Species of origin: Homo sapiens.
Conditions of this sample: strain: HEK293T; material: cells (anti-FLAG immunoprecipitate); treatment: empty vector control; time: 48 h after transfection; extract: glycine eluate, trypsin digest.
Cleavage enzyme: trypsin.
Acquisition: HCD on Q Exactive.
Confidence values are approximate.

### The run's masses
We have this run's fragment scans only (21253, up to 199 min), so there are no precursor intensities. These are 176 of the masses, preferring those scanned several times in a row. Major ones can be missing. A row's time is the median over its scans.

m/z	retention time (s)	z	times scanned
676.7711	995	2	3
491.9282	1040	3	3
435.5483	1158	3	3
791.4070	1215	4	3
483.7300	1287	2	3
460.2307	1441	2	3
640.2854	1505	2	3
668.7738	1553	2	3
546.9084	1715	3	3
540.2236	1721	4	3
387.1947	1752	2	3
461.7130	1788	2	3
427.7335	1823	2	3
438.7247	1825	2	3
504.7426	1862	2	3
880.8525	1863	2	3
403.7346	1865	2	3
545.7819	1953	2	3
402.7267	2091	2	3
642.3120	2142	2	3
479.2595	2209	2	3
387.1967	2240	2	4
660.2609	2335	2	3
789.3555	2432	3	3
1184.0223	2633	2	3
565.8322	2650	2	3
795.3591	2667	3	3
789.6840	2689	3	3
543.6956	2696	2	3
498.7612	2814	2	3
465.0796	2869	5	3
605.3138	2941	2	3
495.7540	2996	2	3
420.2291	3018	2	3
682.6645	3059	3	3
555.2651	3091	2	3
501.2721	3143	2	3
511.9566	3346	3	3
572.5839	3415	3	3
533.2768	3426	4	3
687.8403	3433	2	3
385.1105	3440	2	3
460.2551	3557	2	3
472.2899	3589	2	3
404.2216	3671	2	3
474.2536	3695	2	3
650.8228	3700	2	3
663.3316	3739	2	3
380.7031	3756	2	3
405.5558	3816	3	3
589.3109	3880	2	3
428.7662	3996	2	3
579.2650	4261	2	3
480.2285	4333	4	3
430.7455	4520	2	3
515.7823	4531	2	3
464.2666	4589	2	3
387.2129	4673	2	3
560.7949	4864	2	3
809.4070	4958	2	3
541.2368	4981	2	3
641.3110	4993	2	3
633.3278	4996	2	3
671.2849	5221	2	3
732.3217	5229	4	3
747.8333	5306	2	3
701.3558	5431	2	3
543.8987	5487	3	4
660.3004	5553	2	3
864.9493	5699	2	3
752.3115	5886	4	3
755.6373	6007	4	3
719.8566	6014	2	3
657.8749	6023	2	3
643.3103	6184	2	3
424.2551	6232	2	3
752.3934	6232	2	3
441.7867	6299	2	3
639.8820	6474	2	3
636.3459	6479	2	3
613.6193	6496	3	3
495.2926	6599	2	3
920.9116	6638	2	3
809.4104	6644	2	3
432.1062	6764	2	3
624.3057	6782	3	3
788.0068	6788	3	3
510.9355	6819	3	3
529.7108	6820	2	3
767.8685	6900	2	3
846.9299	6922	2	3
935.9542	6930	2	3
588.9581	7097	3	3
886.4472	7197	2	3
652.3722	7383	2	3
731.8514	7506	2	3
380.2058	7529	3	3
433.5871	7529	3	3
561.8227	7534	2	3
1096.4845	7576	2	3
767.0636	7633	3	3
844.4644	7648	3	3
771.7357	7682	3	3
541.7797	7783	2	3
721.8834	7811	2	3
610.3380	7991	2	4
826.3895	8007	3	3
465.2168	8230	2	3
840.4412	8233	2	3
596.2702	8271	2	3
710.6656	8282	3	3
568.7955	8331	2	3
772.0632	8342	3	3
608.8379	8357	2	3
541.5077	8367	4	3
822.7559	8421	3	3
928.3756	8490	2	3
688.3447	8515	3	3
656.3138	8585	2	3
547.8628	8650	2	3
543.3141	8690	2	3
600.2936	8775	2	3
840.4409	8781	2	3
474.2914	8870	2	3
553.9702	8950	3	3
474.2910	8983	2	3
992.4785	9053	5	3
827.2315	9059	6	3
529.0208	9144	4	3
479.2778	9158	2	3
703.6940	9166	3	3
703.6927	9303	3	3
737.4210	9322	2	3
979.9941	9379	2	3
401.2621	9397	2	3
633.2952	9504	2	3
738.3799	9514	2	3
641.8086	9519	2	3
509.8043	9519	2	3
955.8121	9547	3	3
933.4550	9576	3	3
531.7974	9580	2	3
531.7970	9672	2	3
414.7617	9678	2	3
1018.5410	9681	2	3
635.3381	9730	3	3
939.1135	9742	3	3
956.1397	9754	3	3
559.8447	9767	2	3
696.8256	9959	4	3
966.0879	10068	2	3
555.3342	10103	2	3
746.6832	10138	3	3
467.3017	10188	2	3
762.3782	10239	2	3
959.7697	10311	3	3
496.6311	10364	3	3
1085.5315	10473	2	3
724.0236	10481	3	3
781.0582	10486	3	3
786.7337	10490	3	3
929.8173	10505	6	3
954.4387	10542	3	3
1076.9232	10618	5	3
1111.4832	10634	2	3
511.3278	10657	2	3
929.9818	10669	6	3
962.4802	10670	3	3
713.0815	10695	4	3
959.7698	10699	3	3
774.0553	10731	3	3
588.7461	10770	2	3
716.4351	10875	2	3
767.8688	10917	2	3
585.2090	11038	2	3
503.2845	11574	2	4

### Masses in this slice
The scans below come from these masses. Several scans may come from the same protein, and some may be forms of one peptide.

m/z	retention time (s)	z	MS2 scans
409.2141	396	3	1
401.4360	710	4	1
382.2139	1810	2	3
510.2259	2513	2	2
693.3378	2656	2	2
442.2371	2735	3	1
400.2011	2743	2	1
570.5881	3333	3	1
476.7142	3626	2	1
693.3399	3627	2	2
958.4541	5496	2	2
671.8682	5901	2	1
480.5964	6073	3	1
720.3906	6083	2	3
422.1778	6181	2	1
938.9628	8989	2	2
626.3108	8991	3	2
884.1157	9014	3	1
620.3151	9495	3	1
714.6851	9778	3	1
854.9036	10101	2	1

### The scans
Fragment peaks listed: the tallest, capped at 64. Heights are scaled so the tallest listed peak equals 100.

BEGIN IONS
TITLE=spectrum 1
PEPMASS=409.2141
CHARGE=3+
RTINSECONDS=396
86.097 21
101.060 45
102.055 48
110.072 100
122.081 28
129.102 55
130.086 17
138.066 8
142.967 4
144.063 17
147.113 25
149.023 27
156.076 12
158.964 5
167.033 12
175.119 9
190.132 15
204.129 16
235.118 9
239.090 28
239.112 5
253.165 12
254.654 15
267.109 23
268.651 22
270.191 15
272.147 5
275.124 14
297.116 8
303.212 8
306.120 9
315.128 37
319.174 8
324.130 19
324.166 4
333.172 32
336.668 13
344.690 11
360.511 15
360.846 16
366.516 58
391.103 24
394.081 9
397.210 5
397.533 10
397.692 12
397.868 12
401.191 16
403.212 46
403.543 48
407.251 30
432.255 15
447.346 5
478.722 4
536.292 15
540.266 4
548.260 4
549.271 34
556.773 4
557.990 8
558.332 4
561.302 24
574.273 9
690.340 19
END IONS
Proposed sequence: LRHEEEERK, 0.99
Protein: GRB10-interacting GYF protein 2 (GIGYF2, Q6Y7W6)
Identified fragments:
| m/z | ion |
|---|---|
| 86.10 | immonium L/I |
| 102.06 | immonium E |
| 110.07 | immonium H |
| 129.10 | y1-H2O |
| 130.09 | y1-NH3 |
| 147.11 | y1 |
| 204.13 | b3++ |
| 239.11 | int HE-CO |
| 253.17 | b2-NH3 |
| 267.11 | int HE |
| 268.65 | b4++ |
| 270.19 | b2 |
| 272.15 | y4-H2O++ |
| 303.21 | y2 |
| 324.17 | b5-H2O++ |
| 333.17 | b5++ |
| 336.67 | y5-H2O++ |
| 397.69 | b6++ |
| 401.19 | y6-H2O++ |
| 403.21 | precursor-H2O+++ |
| 403.54 | precursor-NH3+++ |
| 407.25 | b3 |
| 432.26 | y3 |
| 478.72 | y7++ |
| 536.29 | b4 |
| 540.27 | b8++ |
| 548.26 | y8-NH3++ |
| 556.77 | y8++ |
| 561.30 | y4 |
| 690.34 | y5 |

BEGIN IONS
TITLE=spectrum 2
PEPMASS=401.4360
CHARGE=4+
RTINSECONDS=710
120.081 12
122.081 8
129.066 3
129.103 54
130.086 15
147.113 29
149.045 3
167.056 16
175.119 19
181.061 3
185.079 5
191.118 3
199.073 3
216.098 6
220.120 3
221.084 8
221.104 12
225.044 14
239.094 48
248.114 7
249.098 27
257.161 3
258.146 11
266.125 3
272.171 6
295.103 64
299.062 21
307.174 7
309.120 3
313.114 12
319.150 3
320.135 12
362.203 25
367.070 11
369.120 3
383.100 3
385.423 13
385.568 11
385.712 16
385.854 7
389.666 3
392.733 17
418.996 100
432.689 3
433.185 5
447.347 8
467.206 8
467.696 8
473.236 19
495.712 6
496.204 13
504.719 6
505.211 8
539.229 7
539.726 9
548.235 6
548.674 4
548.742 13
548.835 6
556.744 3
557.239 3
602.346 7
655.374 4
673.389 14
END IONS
Proposed sequence: QHAFSSHSSGSQSQK, 0.90
Protein: OTU domain-containing protein 4 (OTUD4, Q01804)
Identified fragments:
| m/z | ion |
|---|---|
| 120.08 | immonium F |
| 129.10 | y1-H2O |
| 130.09 | y1-NH3 |
| 147.11 | y1 |
| 248.11 | b2-H2O |
| 249.10 | b2-NH3 |
| 257.16 | y2-H2O |
| 258.15 | y2-NH3 |
| 266.13 | b2 |
| 319.15 | b3-H2O |
| 320.14 | b3-NH3 |
| 362.20 | y3 |
| 389.67 | b7-NH3++ |
| 432.69 | b8-H2O++ |
| 433.19 | b8-NH3++ |
| 467.21 | b4-NH3 |
| 473.24 | y4-NH3 |
| 504.72 | b10-H2O++ |
| 505.21 | b10-NH3++ |
| 548.24 | b11-H2O++ |
| 557.24 | b11++ |

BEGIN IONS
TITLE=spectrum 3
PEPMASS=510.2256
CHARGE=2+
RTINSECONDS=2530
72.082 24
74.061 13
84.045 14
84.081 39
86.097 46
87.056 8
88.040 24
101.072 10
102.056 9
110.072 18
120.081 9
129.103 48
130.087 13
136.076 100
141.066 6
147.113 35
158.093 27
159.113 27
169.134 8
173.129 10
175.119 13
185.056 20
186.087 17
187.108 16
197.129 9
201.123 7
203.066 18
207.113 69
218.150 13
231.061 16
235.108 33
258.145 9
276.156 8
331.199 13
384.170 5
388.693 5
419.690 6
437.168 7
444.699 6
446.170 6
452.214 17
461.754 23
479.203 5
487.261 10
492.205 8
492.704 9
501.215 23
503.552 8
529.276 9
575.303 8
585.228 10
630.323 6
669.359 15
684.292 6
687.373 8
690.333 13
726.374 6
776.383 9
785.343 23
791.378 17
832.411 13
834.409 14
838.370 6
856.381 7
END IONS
Proposed sequence: YATVSS[Phospho]PSK, 0.65; or YATVS[Phospho]SPSK, 0.30
The fragments leave the site open.
Protein: OTU domain-containing protein 4 (OTUD4, Q01804)
Identified fragments, assuming the first:
| m/z | ion |
|---|---|
| 72.08 | immonium V |
| 74.06 | immonium T |
| 84.08 | immonium K-NH3 |
| 129.10 | y1-H2O |
| 130.09 | y1-NH3 |
| 136.08 | immonium Y |
| 147.11 | y1 |
| 207.11 | a2 |
| 235.11 | b2 |
| 331.20 | y3 |
| 384.17 | y7-H2O++ |
| 419.69 | y8-H2O++ |
| 501.22 | precursor-H2O++ |
| 585.23 | y5 |
| 684.29 | y6 |
| 687.37 | y7-H3PO4 |
| 785.34 | y7 |
| 838.37 | y8-H2O |
| 856.38 | y8 |

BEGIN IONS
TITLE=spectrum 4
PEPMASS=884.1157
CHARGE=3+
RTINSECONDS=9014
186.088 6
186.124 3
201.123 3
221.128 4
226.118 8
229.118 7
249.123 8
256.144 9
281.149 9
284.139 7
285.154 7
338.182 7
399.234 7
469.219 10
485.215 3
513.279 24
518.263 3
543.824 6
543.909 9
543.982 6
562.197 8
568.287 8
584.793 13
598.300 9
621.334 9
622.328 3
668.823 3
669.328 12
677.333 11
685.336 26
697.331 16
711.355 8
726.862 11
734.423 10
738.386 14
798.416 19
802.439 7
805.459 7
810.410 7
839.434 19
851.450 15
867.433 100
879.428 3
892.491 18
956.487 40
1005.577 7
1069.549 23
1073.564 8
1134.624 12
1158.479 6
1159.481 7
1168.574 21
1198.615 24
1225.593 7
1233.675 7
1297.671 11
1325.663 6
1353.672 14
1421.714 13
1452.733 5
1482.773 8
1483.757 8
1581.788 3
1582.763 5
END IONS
Proposed sequence: RLENPQEW[Oxidation]VGQVEISALSLM[Oxidation]YR, 0.75
Protein: OTU domain-containing protein 4 (OTUD4, Q01804), if the peptide is right
Identified fragments:
| m/z | ion |
|---|---|
| 186.09 | int GQ |
| 201.12 | int IS |
| 226.12 | int PQ |
| 229.12 | int VE |
| 285.15 | int VGQ |
| 338.18 | y2 |
| 399.23 | b3 |
| 485.22 | y3 |
| 513.28 | b4 |
| 584.79 | b9++ |
| 598.30 | y4 |
| 621.33 | y5-CH4SO |
| 668.82 | b11-NH3++ |
| 677.33 | b11++ |
| 685.34 | y5 |
| 726.86 | b12++ |
| 734.42 | y6-CH4SO |
| 738.39 | b6 |
| 798.42 | y6 |
| 805.46 | y7-CH4SO |
| 839.43 | a7 |
| 851.45 | y7-H2O |
| 867.43 | b7 |
| 892.49 | y8-CH4SO |
| 956.49 | y8 |
| 1005.58 | y9-CH4SO |
| 1069.55 | y18++ |
| 1168.57 | b9 |
| 1198.62 | y10 |
| 1225.59 | b10 |
| 1297.67 | y11 |
| 1325.66 | precursor++ |
| 1353.67 | b11 |
| 1452.73 | b12 |
| 1482.77 | y13 |
| 1581.79 | b13 |

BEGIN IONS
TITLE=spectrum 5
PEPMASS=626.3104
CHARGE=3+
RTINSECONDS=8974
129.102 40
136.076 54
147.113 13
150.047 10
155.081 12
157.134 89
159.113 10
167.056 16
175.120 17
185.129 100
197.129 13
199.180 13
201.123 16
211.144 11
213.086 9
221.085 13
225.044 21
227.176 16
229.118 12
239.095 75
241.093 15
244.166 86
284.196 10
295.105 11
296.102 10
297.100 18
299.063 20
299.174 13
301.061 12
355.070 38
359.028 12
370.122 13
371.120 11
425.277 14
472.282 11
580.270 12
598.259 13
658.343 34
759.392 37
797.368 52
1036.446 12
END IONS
Proposed sequence: AIVPPYSLC[Methylthio]QTGEDLPK, 0.99
Protein: OTU domain-containing protein 4 (OTUD4, Q01804)
Identified fragments:
| m/z | ion |
|---|---|
| 129.10 | y1-H2O |
| 136.08 | immonium Y |
| 147.11 | y1 |
| 157.13 | a2 |
| 185.13 | b2 |
| 197.13 | int VP |
| 201.12 | int SL |
| 211.14 | int LP |
| 229.12 | int DL |
| 244.17 | y2 |
| 284.20 | b3 |
| 472.28 | y4 |
| 658.34 | y6 |
| 759.39 | y7 |
| 797.37 | y14++ |
| 1036.45 | y9 |

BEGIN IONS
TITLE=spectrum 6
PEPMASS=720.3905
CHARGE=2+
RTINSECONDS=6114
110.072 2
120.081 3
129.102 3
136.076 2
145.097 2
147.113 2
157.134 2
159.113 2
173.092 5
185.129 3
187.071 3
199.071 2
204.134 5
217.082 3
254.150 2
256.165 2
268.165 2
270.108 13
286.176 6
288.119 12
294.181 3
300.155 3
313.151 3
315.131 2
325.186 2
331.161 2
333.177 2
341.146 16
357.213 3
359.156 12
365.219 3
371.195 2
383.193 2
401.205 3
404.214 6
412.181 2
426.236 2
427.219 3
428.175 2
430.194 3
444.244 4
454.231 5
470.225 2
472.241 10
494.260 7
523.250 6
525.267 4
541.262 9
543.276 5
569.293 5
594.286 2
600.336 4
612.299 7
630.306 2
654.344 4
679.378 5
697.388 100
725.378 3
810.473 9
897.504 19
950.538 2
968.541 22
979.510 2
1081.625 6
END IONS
Proposed sequence: ADTALASIPPVAEGK, 0.99
Protein: OTU domain-containing protein 4 (OTUD4, Q01804)
Identified fragments:
| m/z | ion |
|---|---|
| 129.10 | y1-H2O |
| 145.10 | int TA-CO |
| 147.11 | y1 |
| 157.13 | int AL-CO |
| 173.09 | int TA |
| 185.13 | int AL |
| 187.07 | b2 |
| 199.07 | int DT-H2O |
| 204.13 | y2 |
| 217.08 | int DT |
| 256.17 | int ALA |
| 268.17 | int PVA |
| 270.11 | b3-H2O |
| 286.18 | int TAL |
| 288.12 | b3 |
| 294.18 | int PPV |
| 300.16 | int VAE |
| 331.16 | a4 |
| 333.18 | y3 |
| 341.15 | b4-H2O |
| 357.21 | int TALA |
| 359.16 | b4 |
| 365.22 | int PPVA |
| 401.21 | int DTAL |
| 404.21 | y4 |
| 444.24 | a5 |
| 454.23 | b5-H2O |
| 472.24 | b5 |
| 494.26 | int PPVAE |
| 525.27 | b6-H2O |
| 543.28 | b6 |
| 600.34 | y6 |
| 612.30 | b7-H2O |
| 630.31 | b7 |
| 679.38 | y7-H2O |
| 697.39 | y7 |
| 725.38 | b8-H2O |
| 810.47 | y8 |
| 897.50 | y9 |
| 950.54 | y10-H2O |
| 968.54 | y10 |
| 1081.63 | y11 |

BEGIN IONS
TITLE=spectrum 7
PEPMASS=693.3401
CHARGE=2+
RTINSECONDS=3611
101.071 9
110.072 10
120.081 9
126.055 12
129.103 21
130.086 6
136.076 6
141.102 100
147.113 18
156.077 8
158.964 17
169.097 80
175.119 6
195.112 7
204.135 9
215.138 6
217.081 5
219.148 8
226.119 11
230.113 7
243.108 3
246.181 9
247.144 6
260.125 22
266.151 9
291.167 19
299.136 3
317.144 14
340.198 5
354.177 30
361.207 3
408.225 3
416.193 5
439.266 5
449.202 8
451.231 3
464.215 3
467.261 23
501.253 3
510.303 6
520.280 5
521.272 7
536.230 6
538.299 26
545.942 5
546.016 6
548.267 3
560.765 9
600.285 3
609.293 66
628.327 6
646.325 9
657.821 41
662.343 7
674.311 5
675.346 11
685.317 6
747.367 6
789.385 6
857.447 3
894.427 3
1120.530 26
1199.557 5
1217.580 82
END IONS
Proposed sequence: APPPESW[Oxidation]NTVSGK, 0.70
Protein: OTU domain-containing protein 4 (OTUD4, Q01804), if the peptide is right
Identified fragments:
| m/z | ion |
|---|---|
| 129.10 | y1-H2O |
| 130.09 | y1-NH3 |
| 141.10 | a2 |
| 147.11 | y1 |
| 169.10 | b2 |
| 195.11 | int PP |
| 204.14 | y2 |
| 217.08 | int ES |
| 266.15 | b3 |
| 291.17 | y3 |
| 560.77 | y10++ |
| 600.29 | y11-H2O++ |
| 609.29 | y11++ |
| 657.82 | y12++ |
| 789.39 | y7-H2O |
| 894.43 | y8 |
| 1120.53 | y10 |
| 1217.58 | y11 |

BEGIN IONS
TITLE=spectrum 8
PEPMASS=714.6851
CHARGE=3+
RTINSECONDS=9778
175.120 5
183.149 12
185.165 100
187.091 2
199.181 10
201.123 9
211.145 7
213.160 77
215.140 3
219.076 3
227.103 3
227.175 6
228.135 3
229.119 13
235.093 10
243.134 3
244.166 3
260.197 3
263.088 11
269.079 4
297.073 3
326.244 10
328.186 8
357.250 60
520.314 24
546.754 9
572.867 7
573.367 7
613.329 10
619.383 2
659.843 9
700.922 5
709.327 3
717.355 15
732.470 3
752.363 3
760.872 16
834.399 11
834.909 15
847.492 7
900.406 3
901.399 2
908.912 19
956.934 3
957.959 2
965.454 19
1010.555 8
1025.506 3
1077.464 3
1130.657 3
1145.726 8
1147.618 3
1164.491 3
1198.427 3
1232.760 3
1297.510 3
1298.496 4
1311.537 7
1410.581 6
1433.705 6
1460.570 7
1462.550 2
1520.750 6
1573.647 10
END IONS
Proposed sequence: VLLC[Methylthio]FSN[Deamidated]GNHYDIVYPIK, 0.98
Protein: OTU domain-containing protein 4 (OTUD4, Q01804)
Identified fragments:
| m/z | ion |
|---|---|
| 183.15 | int PI-CO |
| 185.17 | a2 |
| 199.18 | int LL-CO |
| 201.12 | int DI-CO |
| 211.15 | int PI |
| 213.16 | b2 |
| 227.18 | int LL |
| 229.12 | int DI |
| 235.09 | int LC[Methylthio]-CO |
| 260.20 | y2 |
| 263.09 | int LC[Methylthio] |
| 269.08 | int C[Methylthio]F-CO |
| 297.07 | int C[Methylthio]F |
| 326.24 | b3 |
| 328.19 | int DIV |
| 357.25 | y3 |
| 520.31 | y4 |
| 619.38 | y5 |
| 659.84 | y11++ |
| 717.36 | y12++ |
| 732.47 | y6 |
| 752.36 | y13-NH3++ |
| 760.87 | y13++ |
| 847.49 | y7 |
| 908.91 | y15++ |
| 956.93 | y16-NH3++ |
| 965.45 | y16++ |
| 1010.56 | y8 |
| 1147.62 | y9 |
| 1410.58 | b12 |
| 1433.71 | y12 |
| 1520.75 | y13 |

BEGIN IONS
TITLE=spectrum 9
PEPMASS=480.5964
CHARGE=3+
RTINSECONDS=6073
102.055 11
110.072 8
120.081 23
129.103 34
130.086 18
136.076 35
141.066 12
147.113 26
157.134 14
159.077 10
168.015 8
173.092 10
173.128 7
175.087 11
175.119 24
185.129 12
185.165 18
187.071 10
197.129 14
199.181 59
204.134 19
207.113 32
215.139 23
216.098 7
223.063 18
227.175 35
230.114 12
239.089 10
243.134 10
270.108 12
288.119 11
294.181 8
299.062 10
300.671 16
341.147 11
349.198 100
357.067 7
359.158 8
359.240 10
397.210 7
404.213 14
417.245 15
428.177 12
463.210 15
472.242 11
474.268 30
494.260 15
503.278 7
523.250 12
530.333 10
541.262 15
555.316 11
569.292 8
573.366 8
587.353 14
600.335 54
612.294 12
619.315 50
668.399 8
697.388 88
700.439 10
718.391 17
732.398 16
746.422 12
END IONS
Same neutral mass as scan 6, at another charge. The peaks in common include scan 6's b3, b4, b5, y1, y2, y4, y6 and y7.
Proposed sequence: ADTALASIPPVAEGK, 0.99
Protein: OTU domain-containing protein 4 (OTUD4, Q01804)
Identified fragments:
| m/z | ion |
|---|---|
| 102.06 | immonium E |
| 129.10 | y1-H2O |
| 130.09 | y1-NH3 |
| 147.11 | y1 |
| 159.08 | a2 |
| 187.07 | b2 |
| 204.13 | y2 |
| 270.11 | b3-H2O |
| 288.12 | b3 |
| 294.18 | int PPV |
| 300.67 | y6++ |
| 341.15 | b4-H2O |
| 349.20 | y7++ |
| 359.16 | b4 |
| 397.21 | int PVAE |
| 404.21 | y4 |
| 472.24 | b5 |
| 494.26 | int PPVAE |
| 503.28 | y5 |
| 600.34 | y6 |
| 612.29 | b7-H2O |
| 697.39 | y7 |

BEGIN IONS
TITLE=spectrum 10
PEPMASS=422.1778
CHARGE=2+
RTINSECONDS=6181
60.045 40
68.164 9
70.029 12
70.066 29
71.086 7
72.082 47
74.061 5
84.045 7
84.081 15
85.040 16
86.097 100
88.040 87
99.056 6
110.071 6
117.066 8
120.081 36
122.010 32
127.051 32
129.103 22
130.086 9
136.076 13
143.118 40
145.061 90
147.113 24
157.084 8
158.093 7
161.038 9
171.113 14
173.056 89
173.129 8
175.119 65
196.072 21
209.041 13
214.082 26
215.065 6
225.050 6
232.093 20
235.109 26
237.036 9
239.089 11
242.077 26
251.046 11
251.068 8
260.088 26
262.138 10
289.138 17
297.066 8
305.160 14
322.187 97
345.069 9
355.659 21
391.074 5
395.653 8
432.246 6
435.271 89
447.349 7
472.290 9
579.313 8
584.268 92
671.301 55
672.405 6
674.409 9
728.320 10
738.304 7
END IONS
Proposed sequence: DGSC[Methylthio]LFR, 0.99
Protein: OTU domain-containing protein 4 (OTUD4, Q01804)
Identified fragments:
| m/z | ion |
|---|---|
| 60.05 | immonium S |
| 86.10 | immonium L/I |
| 88.04 | a1 |
| 120.08 | immonium F |
| 145.06 | a2 |
| 158.09 | y1-NH3 |
| 173.06 | b2 |
| 175.12 | y1 |
| 209.04 | int SC[Methylthio]-CO |
| 232.09 | a3 |
| 237.04 | int SC[Methylthio] |
| 242.08 | b3-H2O |
| 260.09 | b3 |
| 305.16 | y2-NH3 |
| 322.19 | y2 |
| 355.66 | y6-H2O++ |
| 391.07 | b4-H2O |
| 435.27 | y3 |
| 584.27 | y4 |
| 671.30 | y5 |
| 728.32 | y6 |

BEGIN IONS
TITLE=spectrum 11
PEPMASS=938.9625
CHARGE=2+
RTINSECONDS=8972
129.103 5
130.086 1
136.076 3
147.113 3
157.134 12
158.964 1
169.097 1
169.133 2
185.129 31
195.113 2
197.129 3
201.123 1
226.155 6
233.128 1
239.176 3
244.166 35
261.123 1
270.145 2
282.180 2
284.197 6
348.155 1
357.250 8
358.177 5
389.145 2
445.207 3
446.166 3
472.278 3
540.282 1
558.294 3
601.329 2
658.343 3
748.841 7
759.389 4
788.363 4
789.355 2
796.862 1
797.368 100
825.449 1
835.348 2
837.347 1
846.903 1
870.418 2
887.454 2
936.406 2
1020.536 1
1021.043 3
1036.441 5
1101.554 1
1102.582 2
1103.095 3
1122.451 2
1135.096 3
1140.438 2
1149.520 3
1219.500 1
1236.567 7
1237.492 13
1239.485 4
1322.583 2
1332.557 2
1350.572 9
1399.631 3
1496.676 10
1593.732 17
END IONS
Same neutral mass as scan 5, in a different charge state and at about the same time. Shared peaks include that scan's b3, y1, y2, y4, y6, y7, y9 and y14++.
Proposed sequence: AIVPPYSLC[Methylthio]QTGEDLPK, 0.99
Protein: OTU domain-containing protein 4 (OTUD4, Q01804)
Identified fragments:
| m/z | ion |
|---|---|
| 129.10 | y1-H2O |
| 130.09 | y1-NH3 |
| 136.08 | immonium Y |
| 147.11 | y1 |
| 157.13 | a2 |
| 169.13 | int VP-CO |
| 185.13 | b2 |
| 195.11 | int PP |
| 197.13 | int VP |
| 201.12 | int SL |
| 226.16 | y2-H2O |
| 233.13 | int PY-CO |
| 244.17 | y2 |
| 261.12 | int PY |
| 284.20 | b3 |
| 348.16 | int PYS |
| 357.25 | y3 |
| 358.18 | int PPY |
| 445.21 | int PPYS |
| 472.28 | y4 |
| 558.29 | int PPYSL |
| 658.34 | y6 |
| 748.84 | y13++ |
| 759.39 | y7 |
| 788.36 | y14-H2O++ |
| 797.37 | y14++ |
| 846.90 | y15++ |
| 870.42 | y8-NH3 |
| 887.45 | y8 |
| 1036.44 | y9 |
| 1149.52 | y10 |
| 1236.57 | y11 |
| 1399.63 | y12 |
| 1496.68 | y13 |
| 1593.73 | y14 |

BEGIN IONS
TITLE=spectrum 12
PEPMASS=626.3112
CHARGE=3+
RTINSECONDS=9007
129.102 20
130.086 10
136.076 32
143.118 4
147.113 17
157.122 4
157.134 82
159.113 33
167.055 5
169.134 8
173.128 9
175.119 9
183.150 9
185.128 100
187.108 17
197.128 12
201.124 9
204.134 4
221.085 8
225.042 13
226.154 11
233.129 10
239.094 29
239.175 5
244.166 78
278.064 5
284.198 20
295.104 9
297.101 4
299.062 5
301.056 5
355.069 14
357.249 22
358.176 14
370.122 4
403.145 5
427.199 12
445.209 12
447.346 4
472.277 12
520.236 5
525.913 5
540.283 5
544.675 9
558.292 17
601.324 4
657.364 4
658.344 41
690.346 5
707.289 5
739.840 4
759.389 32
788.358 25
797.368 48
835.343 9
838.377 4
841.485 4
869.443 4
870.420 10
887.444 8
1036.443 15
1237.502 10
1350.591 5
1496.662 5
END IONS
The same neutral mass as scan 11, in a different charge state. Recurring here: that scan's y3, y4, y6, y7, y8, y9, y13 and y14++.
Proposed sequence: AIVPPYSLC[Methylthio]QTGEDLPK, 0.99
Protein: OTU domain-containing protein 4 (OTUD4, Q01804)
Identified fragments:
| m/z | ion |
|---|---|
| 129.10 | y1-H2O |
| 130.09 | y1-NH3 |
| 136.08 | immonium Y |
| 147.11 | y1 |
| 157.13 | a2 |
| 169.13 | int VP-CO |
| 173.13 | int SL-CO |
| 185.13 | b2 |
| 197.13 | int VP |
| 201.12 | int SL |
| 226.15 | y2-H2O |
| 244.17 | y2 |
| 278.06 | int C[Methylthio]Q |
| 284.20 | b3 |
| 357.25 | y3 |
| 358.18 | int PPY |
| 403.15 | int TGED |
| 445.21 | int PPYS |
| 472.28 | y4 |
| 558.29 | int PPYSL |
| 601.32 | y5 |
| 658.34 | y6 |
| 707.29 | int PPYSLC[Methylthio] |
| 739.84 | y13-H2O++ |
| 759.39 | y7 |
| 788.36 | y14-H2O++ |
| 797.37 | y14++ |
| 841.49 | b8 |
| 869.44 | y8-H2O |
| 870.42 | y8-NH3 |
| 887.44 | y8 |
| 1036.44 | y9 |
| 1496.66 | y13 |

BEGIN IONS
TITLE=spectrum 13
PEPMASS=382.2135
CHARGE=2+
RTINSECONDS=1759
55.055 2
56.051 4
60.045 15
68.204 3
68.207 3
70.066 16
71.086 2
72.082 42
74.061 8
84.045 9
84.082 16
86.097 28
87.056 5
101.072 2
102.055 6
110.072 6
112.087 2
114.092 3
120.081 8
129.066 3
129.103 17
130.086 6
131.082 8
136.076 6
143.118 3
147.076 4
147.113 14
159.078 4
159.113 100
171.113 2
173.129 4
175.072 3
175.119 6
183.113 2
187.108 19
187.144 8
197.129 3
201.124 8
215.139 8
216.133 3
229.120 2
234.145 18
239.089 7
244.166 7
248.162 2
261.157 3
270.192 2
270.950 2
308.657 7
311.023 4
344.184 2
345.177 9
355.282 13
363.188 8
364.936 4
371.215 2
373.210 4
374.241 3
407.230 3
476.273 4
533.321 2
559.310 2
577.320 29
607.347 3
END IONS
Proposed sequence: SVTLESK, 0.99
Protein: Small ribosomal subunit protein uS9m (MRPS9, P82933)
Identified fragments:
| m/z | ion |
|---|---|
| 60.05 | a1 |
| 72.08 | immonium V |
| 74.06 | immonium T |
| 84.05 | immonium E-H2O |
| 84.08 | immonium K-NH3 |
| 86.10 | immonium L/I |
| 102.06 | immonium E |
| 129.10 | y1-H2O |
| 130.09 | y1-NH3 |
| 147.11 | y1 |
| 159.11 | a2 |
| 173.13 | int VT-CO |
| 183.11 | int VT-H2O |
| 187.11 | b2 |
| 187.14 | int TL-CO |
| 197.13 | int TL-H2O |
| 201.12 | int VT |
| 215.14 | int TL |
| 216.13 | y2-H2O |
| 234.15 | y2 |
| 344.18 | int TLE |
| 345.18 | y3-H2O |
| 363.19 | y3 |
| 373.21 | precursor-H2O++ |
| 476.27 | y4 |
| 559.31 | y5-H2O |
| 577.32 | y5 |

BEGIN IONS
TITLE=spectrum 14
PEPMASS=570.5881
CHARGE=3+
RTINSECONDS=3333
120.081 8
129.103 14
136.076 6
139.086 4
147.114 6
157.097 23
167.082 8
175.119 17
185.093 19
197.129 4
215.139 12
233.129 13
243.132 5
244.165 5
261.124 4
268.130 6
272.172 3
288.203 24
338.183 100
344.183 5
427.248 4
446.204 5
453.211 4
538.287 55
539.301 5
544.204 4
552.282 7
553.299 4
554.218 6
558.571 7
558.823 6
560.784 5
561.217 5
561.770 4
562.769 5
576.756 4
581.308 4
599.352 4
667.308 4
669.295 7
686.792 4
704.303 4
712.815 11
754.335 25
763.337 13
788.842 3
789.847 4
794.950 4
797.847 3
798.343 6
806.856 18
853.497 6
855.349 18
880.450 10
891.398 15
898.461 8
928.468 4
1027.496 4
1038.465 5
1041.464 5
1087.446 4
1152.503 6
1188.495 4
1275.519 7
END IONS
Proposed sequence: PSTSGQNFHSDVDYR, 0.99
Protein: OTU domain-containing protein 4 (OTUD4, Q01804)
Identified fragments:
| m/z | ion |
|---|---|
| 120.08 | immonium F |
| 136.08 | immonium Y |
| 157.10 | a2 |
| 167.08 | b2-H2O |
| 175.12 | y1 |
| 185.09 | b2 |
| 268.13 | b3-H2O |
| 338.18 | y2 |
| 446.20 | y7++ |
| 453.21 | y3 |
| 552.28 | y4 |
| 576.76 | y9++ |
| 667.31 | y5 |
| 669.30 | y11++ |
| 686.79 | b13++ |
| 704.30 | y12-NH3++ |
| 712.82 | y12++ |
| 754.34 | y6 |
| 763.34 | y13++ |
| 797.85 | y14-H2O++ |
| 798.34 | y14-NH3++ |
| 806.86 | y14++ |
| 891.40 | y7 |
| 1038.47 | y8 |
| 1152.50 | y9 |

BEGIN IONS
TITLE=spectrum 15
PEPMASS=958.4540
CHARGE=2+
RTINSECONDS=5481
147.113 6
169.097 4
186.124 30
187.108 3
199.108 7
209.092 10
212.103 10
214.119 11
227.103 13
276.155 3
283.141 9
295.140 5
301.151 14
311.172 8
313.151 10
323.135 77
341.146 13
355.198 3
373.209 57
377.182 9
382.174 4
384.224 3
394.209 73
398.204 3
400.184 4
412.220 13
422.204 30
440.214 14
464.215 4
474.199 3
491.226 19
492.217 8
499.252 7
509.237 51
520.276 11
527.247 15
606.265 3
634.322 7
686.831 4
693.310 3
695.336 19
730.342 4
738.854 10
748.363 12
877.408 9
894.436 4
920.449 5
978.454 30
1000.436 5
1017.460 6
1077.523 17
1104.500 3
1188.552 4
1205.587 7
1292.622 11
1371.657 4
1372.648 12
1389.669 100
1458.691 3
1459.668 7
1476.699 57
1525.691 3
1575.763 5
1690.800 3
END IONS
Proposed sequence: EPNVSPSQVTENNFPEK, 0.99
Protein: OTU domain-containing protein 4 (OTUD4, Q01804)
Identified fragments:
| m/z | ion |
|---|---|
| 147.11 | y1 |
| 169.10 | int VS-H2O |
| 186.12 | int NV-CO |
| 187.11 | int VS |
| 199.11 | a2 |
| 209.09 | b2-H2O |
| 212.10 | int PN |
| 214.12 | int NV |
| 227.10 | b2 |
| 276.16 | y2 |
| 283.14 | int NVS-H2O |
| 301.15 | int NVS |
| 311.17 | int PNV |
| 313.15 | a3 |
| 323.14 | b3-H2O |
| 341.15 | b3 |
| 355.20 | y3-H2O |
| 373.21 | y3 |
| 398.20 | int PNVS |
| 400.18 | int SPSQ |
| 412.22 | a4 |
| 422.20 | b4-H2O |
| 440.21 | b4 |
| 499.25 | a5 |
| 509.24 | b5-H2O |
| 520.28 | y4 |
| 527.25 | b5 |
| 634.32 | y5 |
| 695.34 | y12++ |
| 738.85 | y13++ |
| 748.36 | y6 |
| 877.41 | y7 |
| 920.45 | b9-H2O |
| 978.45 | y8 |
| 1077.52 | y9 |
| 1188.55 | y10-NH3 |
| 1205.59 | y10 |
| 1292.62 | y11 |
| 1371.66 | y12-H2O |
| 1372.65 | y12-NH3 |
| 1389.67 | y12 |
| 1458.69 | y13-H2O |
| 1459.67 | y13-NH3 |
| 1476.70 | y13 |
| 1525.69 | b14-H2O |
| 1575.76 | y14 |

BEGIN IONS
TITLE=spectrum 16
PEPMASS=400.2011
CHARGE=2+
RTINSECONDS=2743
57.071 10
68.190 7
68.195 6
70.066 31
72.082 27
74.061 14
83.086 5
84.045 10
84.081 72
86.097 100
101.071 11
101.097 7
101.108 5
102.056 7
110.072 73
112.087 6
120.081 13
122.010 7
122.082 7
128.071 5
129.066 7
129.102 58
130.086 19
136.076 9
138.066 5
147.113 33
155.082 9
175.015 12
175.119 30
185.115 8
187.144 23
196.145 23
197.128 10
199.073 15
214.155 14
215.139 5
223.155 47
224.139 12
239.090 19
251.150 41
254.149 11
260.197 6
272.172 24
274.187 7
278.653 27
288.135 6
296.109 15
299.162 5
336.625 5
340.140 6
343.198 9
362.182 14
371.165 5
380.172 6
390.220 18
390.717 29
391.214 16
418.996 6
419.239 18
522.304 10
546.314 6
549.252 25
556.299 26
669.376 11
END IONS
Proposed sequence: HLPGVC[Methylthio]K, 0.80
Protein: Serine/threonine-protein phosphatase PGAM5, mitochondrial (PGAM5, Q96HS1), if the peptide is right
Identified fragments:
| m/z | ion |
|---|---|
| 70.07 | immonium P |
| 72.08 | immonium V |
| 84.08 | immonium K-NH3 |
| 86.10 | immonium L/I |
| 101.11 | immonium K |
| 110.07 | immonium H |
| 129.10 | y1-H2O |
| 130.09 | y1-NH3 |
| 147.11 | y1 |
| 223.16 | a2 |
| 251.15 | b2 |
| 254.15 | int PGV |
| 296.11 | y2 |
| 549.25 | y5 |

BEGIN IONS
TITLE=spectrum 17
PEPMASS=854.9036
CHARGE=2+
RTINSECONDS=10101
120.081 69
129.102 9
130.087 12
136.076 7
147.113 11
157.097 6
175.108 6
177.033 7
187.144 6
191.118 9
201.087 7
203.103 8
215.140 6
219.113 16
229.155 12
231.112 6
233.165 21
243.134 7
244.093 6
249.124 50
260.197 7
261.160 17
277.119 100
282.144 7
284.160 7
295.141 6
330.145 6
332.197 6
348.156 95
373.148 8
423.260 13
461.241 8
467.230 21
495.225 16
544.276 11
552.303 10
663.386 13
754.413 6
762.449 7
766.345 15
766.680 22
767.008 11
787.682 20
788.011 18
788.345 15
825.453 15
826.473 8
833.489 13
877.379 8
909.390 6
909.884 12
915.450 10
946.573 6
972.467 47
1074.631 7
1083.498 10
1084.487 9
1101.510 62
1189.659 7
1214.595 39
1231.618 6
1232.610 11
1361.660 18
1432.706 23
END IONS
Proposed sequence: FEAFIEGSFEEYLK, 0.90
Protein: OTU domain-containing protein 4 (OTUD4, Q01804)
Identified fragments:
| m/z | ion |
|---|---|
| 120.08 | immonium F |
| 129.10 | y1-H2O |
| 130.09 | y1-NH3 |
| 136.08 | immonium Y |
| 147.11 | y1 |
| 191.12 | int AF-CO |
| 201.09 | int EA |
| 215.14 | int IE-CO |
| 219.11 | int AF |
| 233.17 | int FI-CO |
| 243.13 | int IE |
| 249.12 | a2 |
| 260.20 | y2 |
| 261.16 | int FI |
| 277.12 | b2 |
| 330.15 | b3-H2O |
| 332.20 | int AFI |
| 348.16 | b3 |
| 423.26 | y3 |
| 461.24 | int EAFI |
| 467.23 | a4 |
| 495.23 | b4 |
| 552.30 | y4 |
| 915.45 | y7 |
| 972.47 | y8 |
| 1083.50 | y9-H2O |
| 1084.49 | y9-NH3 |
| 1101.51 | y9 |
| 1214.60 | y10 |
| 1361.66 | y11 |
| 1432.71 | y12 |

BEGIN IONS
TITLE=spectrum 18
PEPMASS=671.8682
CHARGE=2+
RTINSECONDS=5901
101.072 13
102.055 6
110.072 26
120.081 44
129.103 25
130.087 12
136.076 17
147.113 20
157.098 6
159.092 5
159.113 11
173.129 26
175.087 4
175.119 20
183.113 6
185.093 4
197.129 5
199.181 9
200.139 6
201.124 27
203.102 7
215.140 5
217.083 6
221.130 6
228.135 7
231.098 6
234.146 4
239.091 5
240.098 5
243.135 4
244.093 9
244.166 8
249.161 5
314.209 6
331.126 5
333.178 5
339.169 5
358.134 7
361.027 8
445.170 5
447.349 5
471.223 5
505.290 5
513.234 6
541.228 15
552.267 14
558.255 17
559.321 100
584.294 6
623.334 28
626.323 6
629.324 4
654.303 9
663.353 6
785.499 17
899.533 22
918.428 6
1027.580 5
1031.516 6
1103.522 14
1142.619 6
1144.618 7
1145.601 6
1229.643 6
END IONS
Proposed sequence: ISDQNIIPSVTR, 0.99
Protein: GRB10-interacting GYF protein 2 (GIGYF2, Q6Y7W6)
Identified fragments:
| m/z | ion |
|---|---|
| 101.07 | immonium Q |
| 173.13 | a2 |
| 175.12 | y1 |
| 183.11 | b2-H2O |
| 201.12 | b2 |
| 331.13 | int SDQ |
| 358.13 | int DQN |
| 445.17 | int SDQN |
| 471.22 | int DQNI |
| 505.29 | y9-H2O++ |
| 541.23 | b5-NH3 |
| 558.26 | b5 |
| 559.32 | y5 |
| 663.35 | precursor-NH3++ |
| 899.53 | y8 |
| 1142.62 | y10 |
| 1229.64 | y11 |

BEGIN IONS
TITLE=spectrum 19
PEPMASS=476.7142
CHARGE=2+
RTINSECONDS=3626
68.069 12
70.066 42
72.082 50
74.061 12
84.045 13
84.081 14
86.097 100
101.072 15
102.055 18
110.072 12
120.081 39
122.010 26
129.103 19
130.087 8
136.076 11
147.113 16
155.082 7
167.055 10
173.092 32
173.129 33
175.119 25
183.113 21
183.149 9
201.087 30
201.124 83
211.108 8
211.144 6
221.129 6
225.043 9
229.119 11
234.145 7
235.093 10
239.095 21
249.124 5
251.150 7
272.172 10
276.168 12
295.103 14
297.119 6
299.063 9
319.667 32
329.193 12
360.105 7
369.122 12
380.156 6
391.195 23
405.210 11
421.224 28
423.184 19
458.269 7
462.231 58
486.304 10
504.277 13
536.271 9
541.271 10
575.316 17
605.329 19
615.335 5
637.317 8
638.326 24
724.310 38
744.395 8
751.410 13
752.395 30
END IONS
Proposed sequence: EVC[Methylthio]LASER, 0.99
Protein: DNA mismatch repair protein Msh6 (MSH6, P52701)
Identified fragments:
| m/z | ion |
|---|---|
| 72.08 | immonium V |
| 84.05 | immonium E-H2O |
| 86.10 | immonium L/I |
| 102.06 | a1 |
| 175.12 | y1 |
| 201.12 | a2 |
| 211.11 | b2-H2O |
| 229.12 | b2 |
| 360.11 | b3-H2O |
| 391.20 | y3 |
| 462.23 | y4 |
| 575.32 | y5 |
| 724.31 | y6 |
Probably co-isolated: AEFTVETR (2+, m/z 476.74): b2 201.09, y2 276.17, y3 405.21, y4 504.28, y5 605.33, y6 752.40

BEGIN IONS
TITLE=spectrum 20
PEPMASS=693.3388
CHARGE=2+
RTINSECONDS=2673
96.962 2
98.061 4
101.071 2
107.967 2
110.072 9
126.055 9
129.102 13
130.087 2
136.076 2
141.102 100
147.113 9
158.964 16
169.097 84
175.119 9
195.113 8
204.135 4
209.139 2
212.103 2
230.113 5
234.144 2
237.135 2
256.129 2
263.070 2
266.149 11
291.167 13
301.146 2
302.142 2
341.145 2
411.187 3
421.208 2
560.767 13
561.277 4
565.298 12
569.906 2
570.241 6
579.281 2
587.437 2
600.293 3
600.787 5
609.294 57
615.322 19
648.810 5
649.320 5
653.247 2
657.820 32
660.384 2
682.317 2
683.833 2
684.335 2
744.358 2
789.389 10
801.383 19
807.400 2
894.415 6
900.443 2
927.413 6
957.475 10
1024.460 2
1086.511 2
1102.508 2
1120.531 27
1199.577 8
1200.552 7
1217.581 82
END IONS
Proposed sequence: APPPESW[Oxidation]NTVSGK, 0.70
Protein: OTU domain-containing protein 4 (OTUD4, Q01804), if the peptide is right
Identified fragments:
| m/z | ion |
|---|---|
| 129.10 | y1-H2O |
| 130.09 | y1-NH3 |
| 141.10 | a2 |
| 147.11 | y1 |
| 169.10 | b2 |
| 195.11 | int PP |
| 204.14 | y2 |
| 266.15 | b3 |
| 291.17 | y3 |
| 411.19 | int PPES |
| 421.21 | int PPPE |
| 560.77 | y10++ |
| 579.28 | b6 |
| 600.29 | y11-H2O++ |
| 609.29 | y11++ |
| 648.81 | y12-H2O++ |
| 657.82 | y12++ |
| 684.34 | precursor-H2O++ |
| 789.39 | y7-H2O |
| 807.40 | y7 |
| 1102.51 | y10-H2O |
| 1120.53 | y10 |
| 1199.58 | y11-H2O |
| 1200.55 | y11-NH3 |
| 1217.58 | y11 |

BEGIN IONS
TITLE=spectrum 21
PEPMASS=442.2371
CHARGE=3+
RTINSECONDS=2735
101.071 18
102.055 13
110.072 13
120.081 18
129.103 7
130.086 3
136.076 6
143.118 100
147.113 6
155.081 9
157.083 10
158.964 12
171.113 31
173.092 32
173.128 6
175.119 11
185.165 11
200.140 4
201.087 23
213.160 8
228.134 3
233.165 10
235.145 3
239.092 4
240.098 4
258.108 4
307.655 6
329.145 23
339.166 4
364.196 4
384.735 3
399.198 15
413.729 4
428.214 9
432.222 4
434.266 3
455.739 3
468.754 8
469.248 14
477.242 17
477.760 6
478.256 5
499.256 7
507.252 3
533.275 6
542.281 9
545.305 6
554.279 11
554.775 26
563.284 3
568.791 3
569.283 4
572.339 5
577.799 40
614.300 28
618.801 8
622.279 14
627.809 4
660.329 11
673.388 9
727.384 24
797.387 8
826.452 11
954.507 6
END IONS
Proposed sequence: AVAEQVLHSQSR, 0.99
Protein: OTU domain-containing protein 4 (OTUD4, Q01804)
Identified fragments:
| m/z | ion |
|---|---|
| 101.07 | immonium Q |
| 102.06 | immonium E |
| 110.07 | immonium H |
| 143.12 | a2 |
| 171.11 | b2 |
| 173.09 | int AE-CO |
| 175.12 | y1 |
| 185.17 | int VL-CO |
| 200.14 | int QV-CO |
| 201.09 | int AE |
| 213.16 | int VL |
| 228.13 | int QV |
| 240.10 | int EQ-H2O |
| 258.11 | int EQ |
| 307.66 | y5++ |
| 329.15 | int AEQ |
| 364.20 | y6++ |
| 413.73 | y7++ |
| 428.21 | int VAEQ |
| 468.75 | y8-H2O++ |
| 469.25 | y8-NH3++ |
| 477.24 | y4 |
| 477.76 | y8++ |
| 499.26 | b5 |
| 533.28 | y9-H2O++ |
| 542.28 | y9++ |
| 568.79 | y10-H2O++ |
| 569.28 | y10-NH3++ |
| 577.80 | y10++ |
| 614.30 | y5 |
| 727.38 | y6 |
| 826.45 | y7 |
| 954.51 | y8 |

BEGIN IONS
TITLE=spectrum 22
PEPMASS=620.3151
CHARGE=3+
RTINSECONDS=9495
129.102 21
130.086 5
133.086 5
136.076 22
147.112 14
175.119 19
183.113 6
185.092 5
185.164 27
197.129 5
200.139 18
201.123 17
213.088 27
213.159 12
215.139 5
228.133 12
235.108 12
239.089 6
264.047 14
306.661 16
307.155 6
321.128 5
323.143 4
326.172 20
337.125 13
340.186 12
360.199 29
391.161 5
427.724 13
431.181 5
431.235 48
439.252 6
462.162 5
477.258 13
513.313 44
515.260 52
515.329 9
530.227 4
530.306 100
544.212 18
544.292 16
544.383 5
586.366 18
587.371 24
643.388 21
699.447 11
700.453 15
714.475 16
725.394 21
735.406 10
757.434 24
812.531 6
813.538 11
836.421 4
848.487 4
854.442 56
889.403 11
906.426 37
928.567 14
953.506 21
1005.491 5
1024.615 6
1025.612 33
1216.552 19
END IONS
Proposed sequence: HTYLPLEVC[Methylthio]NIVAGQR, 0.99
Protein: Protein argonaute-2 (AGO2, Q9UKV8) (or a close relative)
Identified fragments:
| m/z | ion |
|---|---|
| 136.08 | immonium Y |
| 175.12 | y1 |
| 200.14 | int NI-CO |
| 228.13 | int NI |
| 264.05 | int C[Methylthio]N |
| 306.66 | b5++ |
| 340.19 | int PLE |
| 360.20 | y3 |
| 427.72 | b7++ |
| 431.24 | y4 |
| 439.25 | int PLEV |
| 477.26 | b8++ |
| 515.26 | b4 |
| 530.31 | y5 |
| 643.39 | y6 |
| 725.39 | b6 |
| 757.43 | y7 |
| 836.42 | b7-H2O |
| 854.44 | b7 |
| 889.40 | y8-NH3 |
| 906.43 | y8 |
| 953.51 | b8 |
| 1005.49 | y9 |
| 1216.55 | b10 |
Probably co-isolated: LVPDLLAIVQR (2+, m/z 618.89): b2 213.16, y4 515.33, y5 586.37, y6 699.45, y7 812.53, y9 1024.62

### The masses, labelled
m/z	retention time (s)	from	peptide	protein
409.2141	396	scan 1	LRHEEEERK	GIGYF2
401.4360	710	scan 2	QHAFSSHSSGSQSQK	OTUD4
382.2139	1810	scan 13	SVTLESK	MRPS9
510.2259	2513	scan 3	YATVSS[Phospho]PSK (site uncertain)	OTUD4
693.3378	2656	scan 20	APPPESW[Oxidation]NTVSGK (uncertain)	OTUD4, if the peptide is right
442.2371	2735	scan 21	AVAEQVLHSQSR	OTUD4
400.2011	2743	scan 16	HLPGVC[Methylthio]K (uncertain)	PGAM5, if the peptide is right
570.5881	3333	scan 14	PSTSGQNFHSDVDYR	OTUD4
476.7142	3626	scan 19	EVC[Methylthio]LASER	MSH6
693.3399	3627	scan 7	APPPESW[Oxidation]NTVSGK (uncertain)	OTUD4, if the peptide is right
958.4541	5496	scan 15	EPNVSPSQVTENNFPEK	OTUD4
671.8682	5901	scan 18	ISDQNIIPSVTR	GIGYF2
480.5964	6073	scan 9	ADTALASIPPVAEGK	OTUD4
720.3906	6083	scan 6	ADTALASIPPVAEGK	OTUD4
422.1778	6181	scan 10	DGSC[Methylthio]LFR	OTUD4
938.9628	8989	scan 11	AIVPPYSLC[Methylthio]QTGEDLPK	OTUD4
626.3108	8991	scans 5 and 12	AIVPPYSLC[Methylthio]QTGEDLPK	OTUD4
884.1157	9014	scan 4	RLENPQEW[Oxidation]VGQVEISALSLM[Oxidation]YR (uncertain)	OTUD4, if the peptide is right
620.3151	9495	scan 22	HTYLPLEVC[Methylthio]NIVAGQR	AGO2 (or a close relative)
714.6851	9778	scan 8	VLLC[Methylthio]FSN[Deamidated]GNHYDIVYPIK	OTUD4
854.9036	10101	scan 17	FEAFIEGSFEEYLK	OTUD4

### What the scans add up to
- Scans 1 and 18: 2 peptides of GRB10-interacting GYF protein 2 (GIGYF2, Q6Y7W6). These scans cover residues 670-681 and 875-883 of its 1299 residues.
- Scans 2, 3, 5, 6, 8, 9, 10, 11, 12, 14, 15, 17 and 21: 10 peptides of OTU domain-containing protein 4 (OTUD4, Q01804). These scans cover residues 42-60, 79-92, 122-156, 348-362, 389-403, 541-549, 678-694 and 946-960 of its 1114 residues. Scans 4, 7 and 20 may belong here too.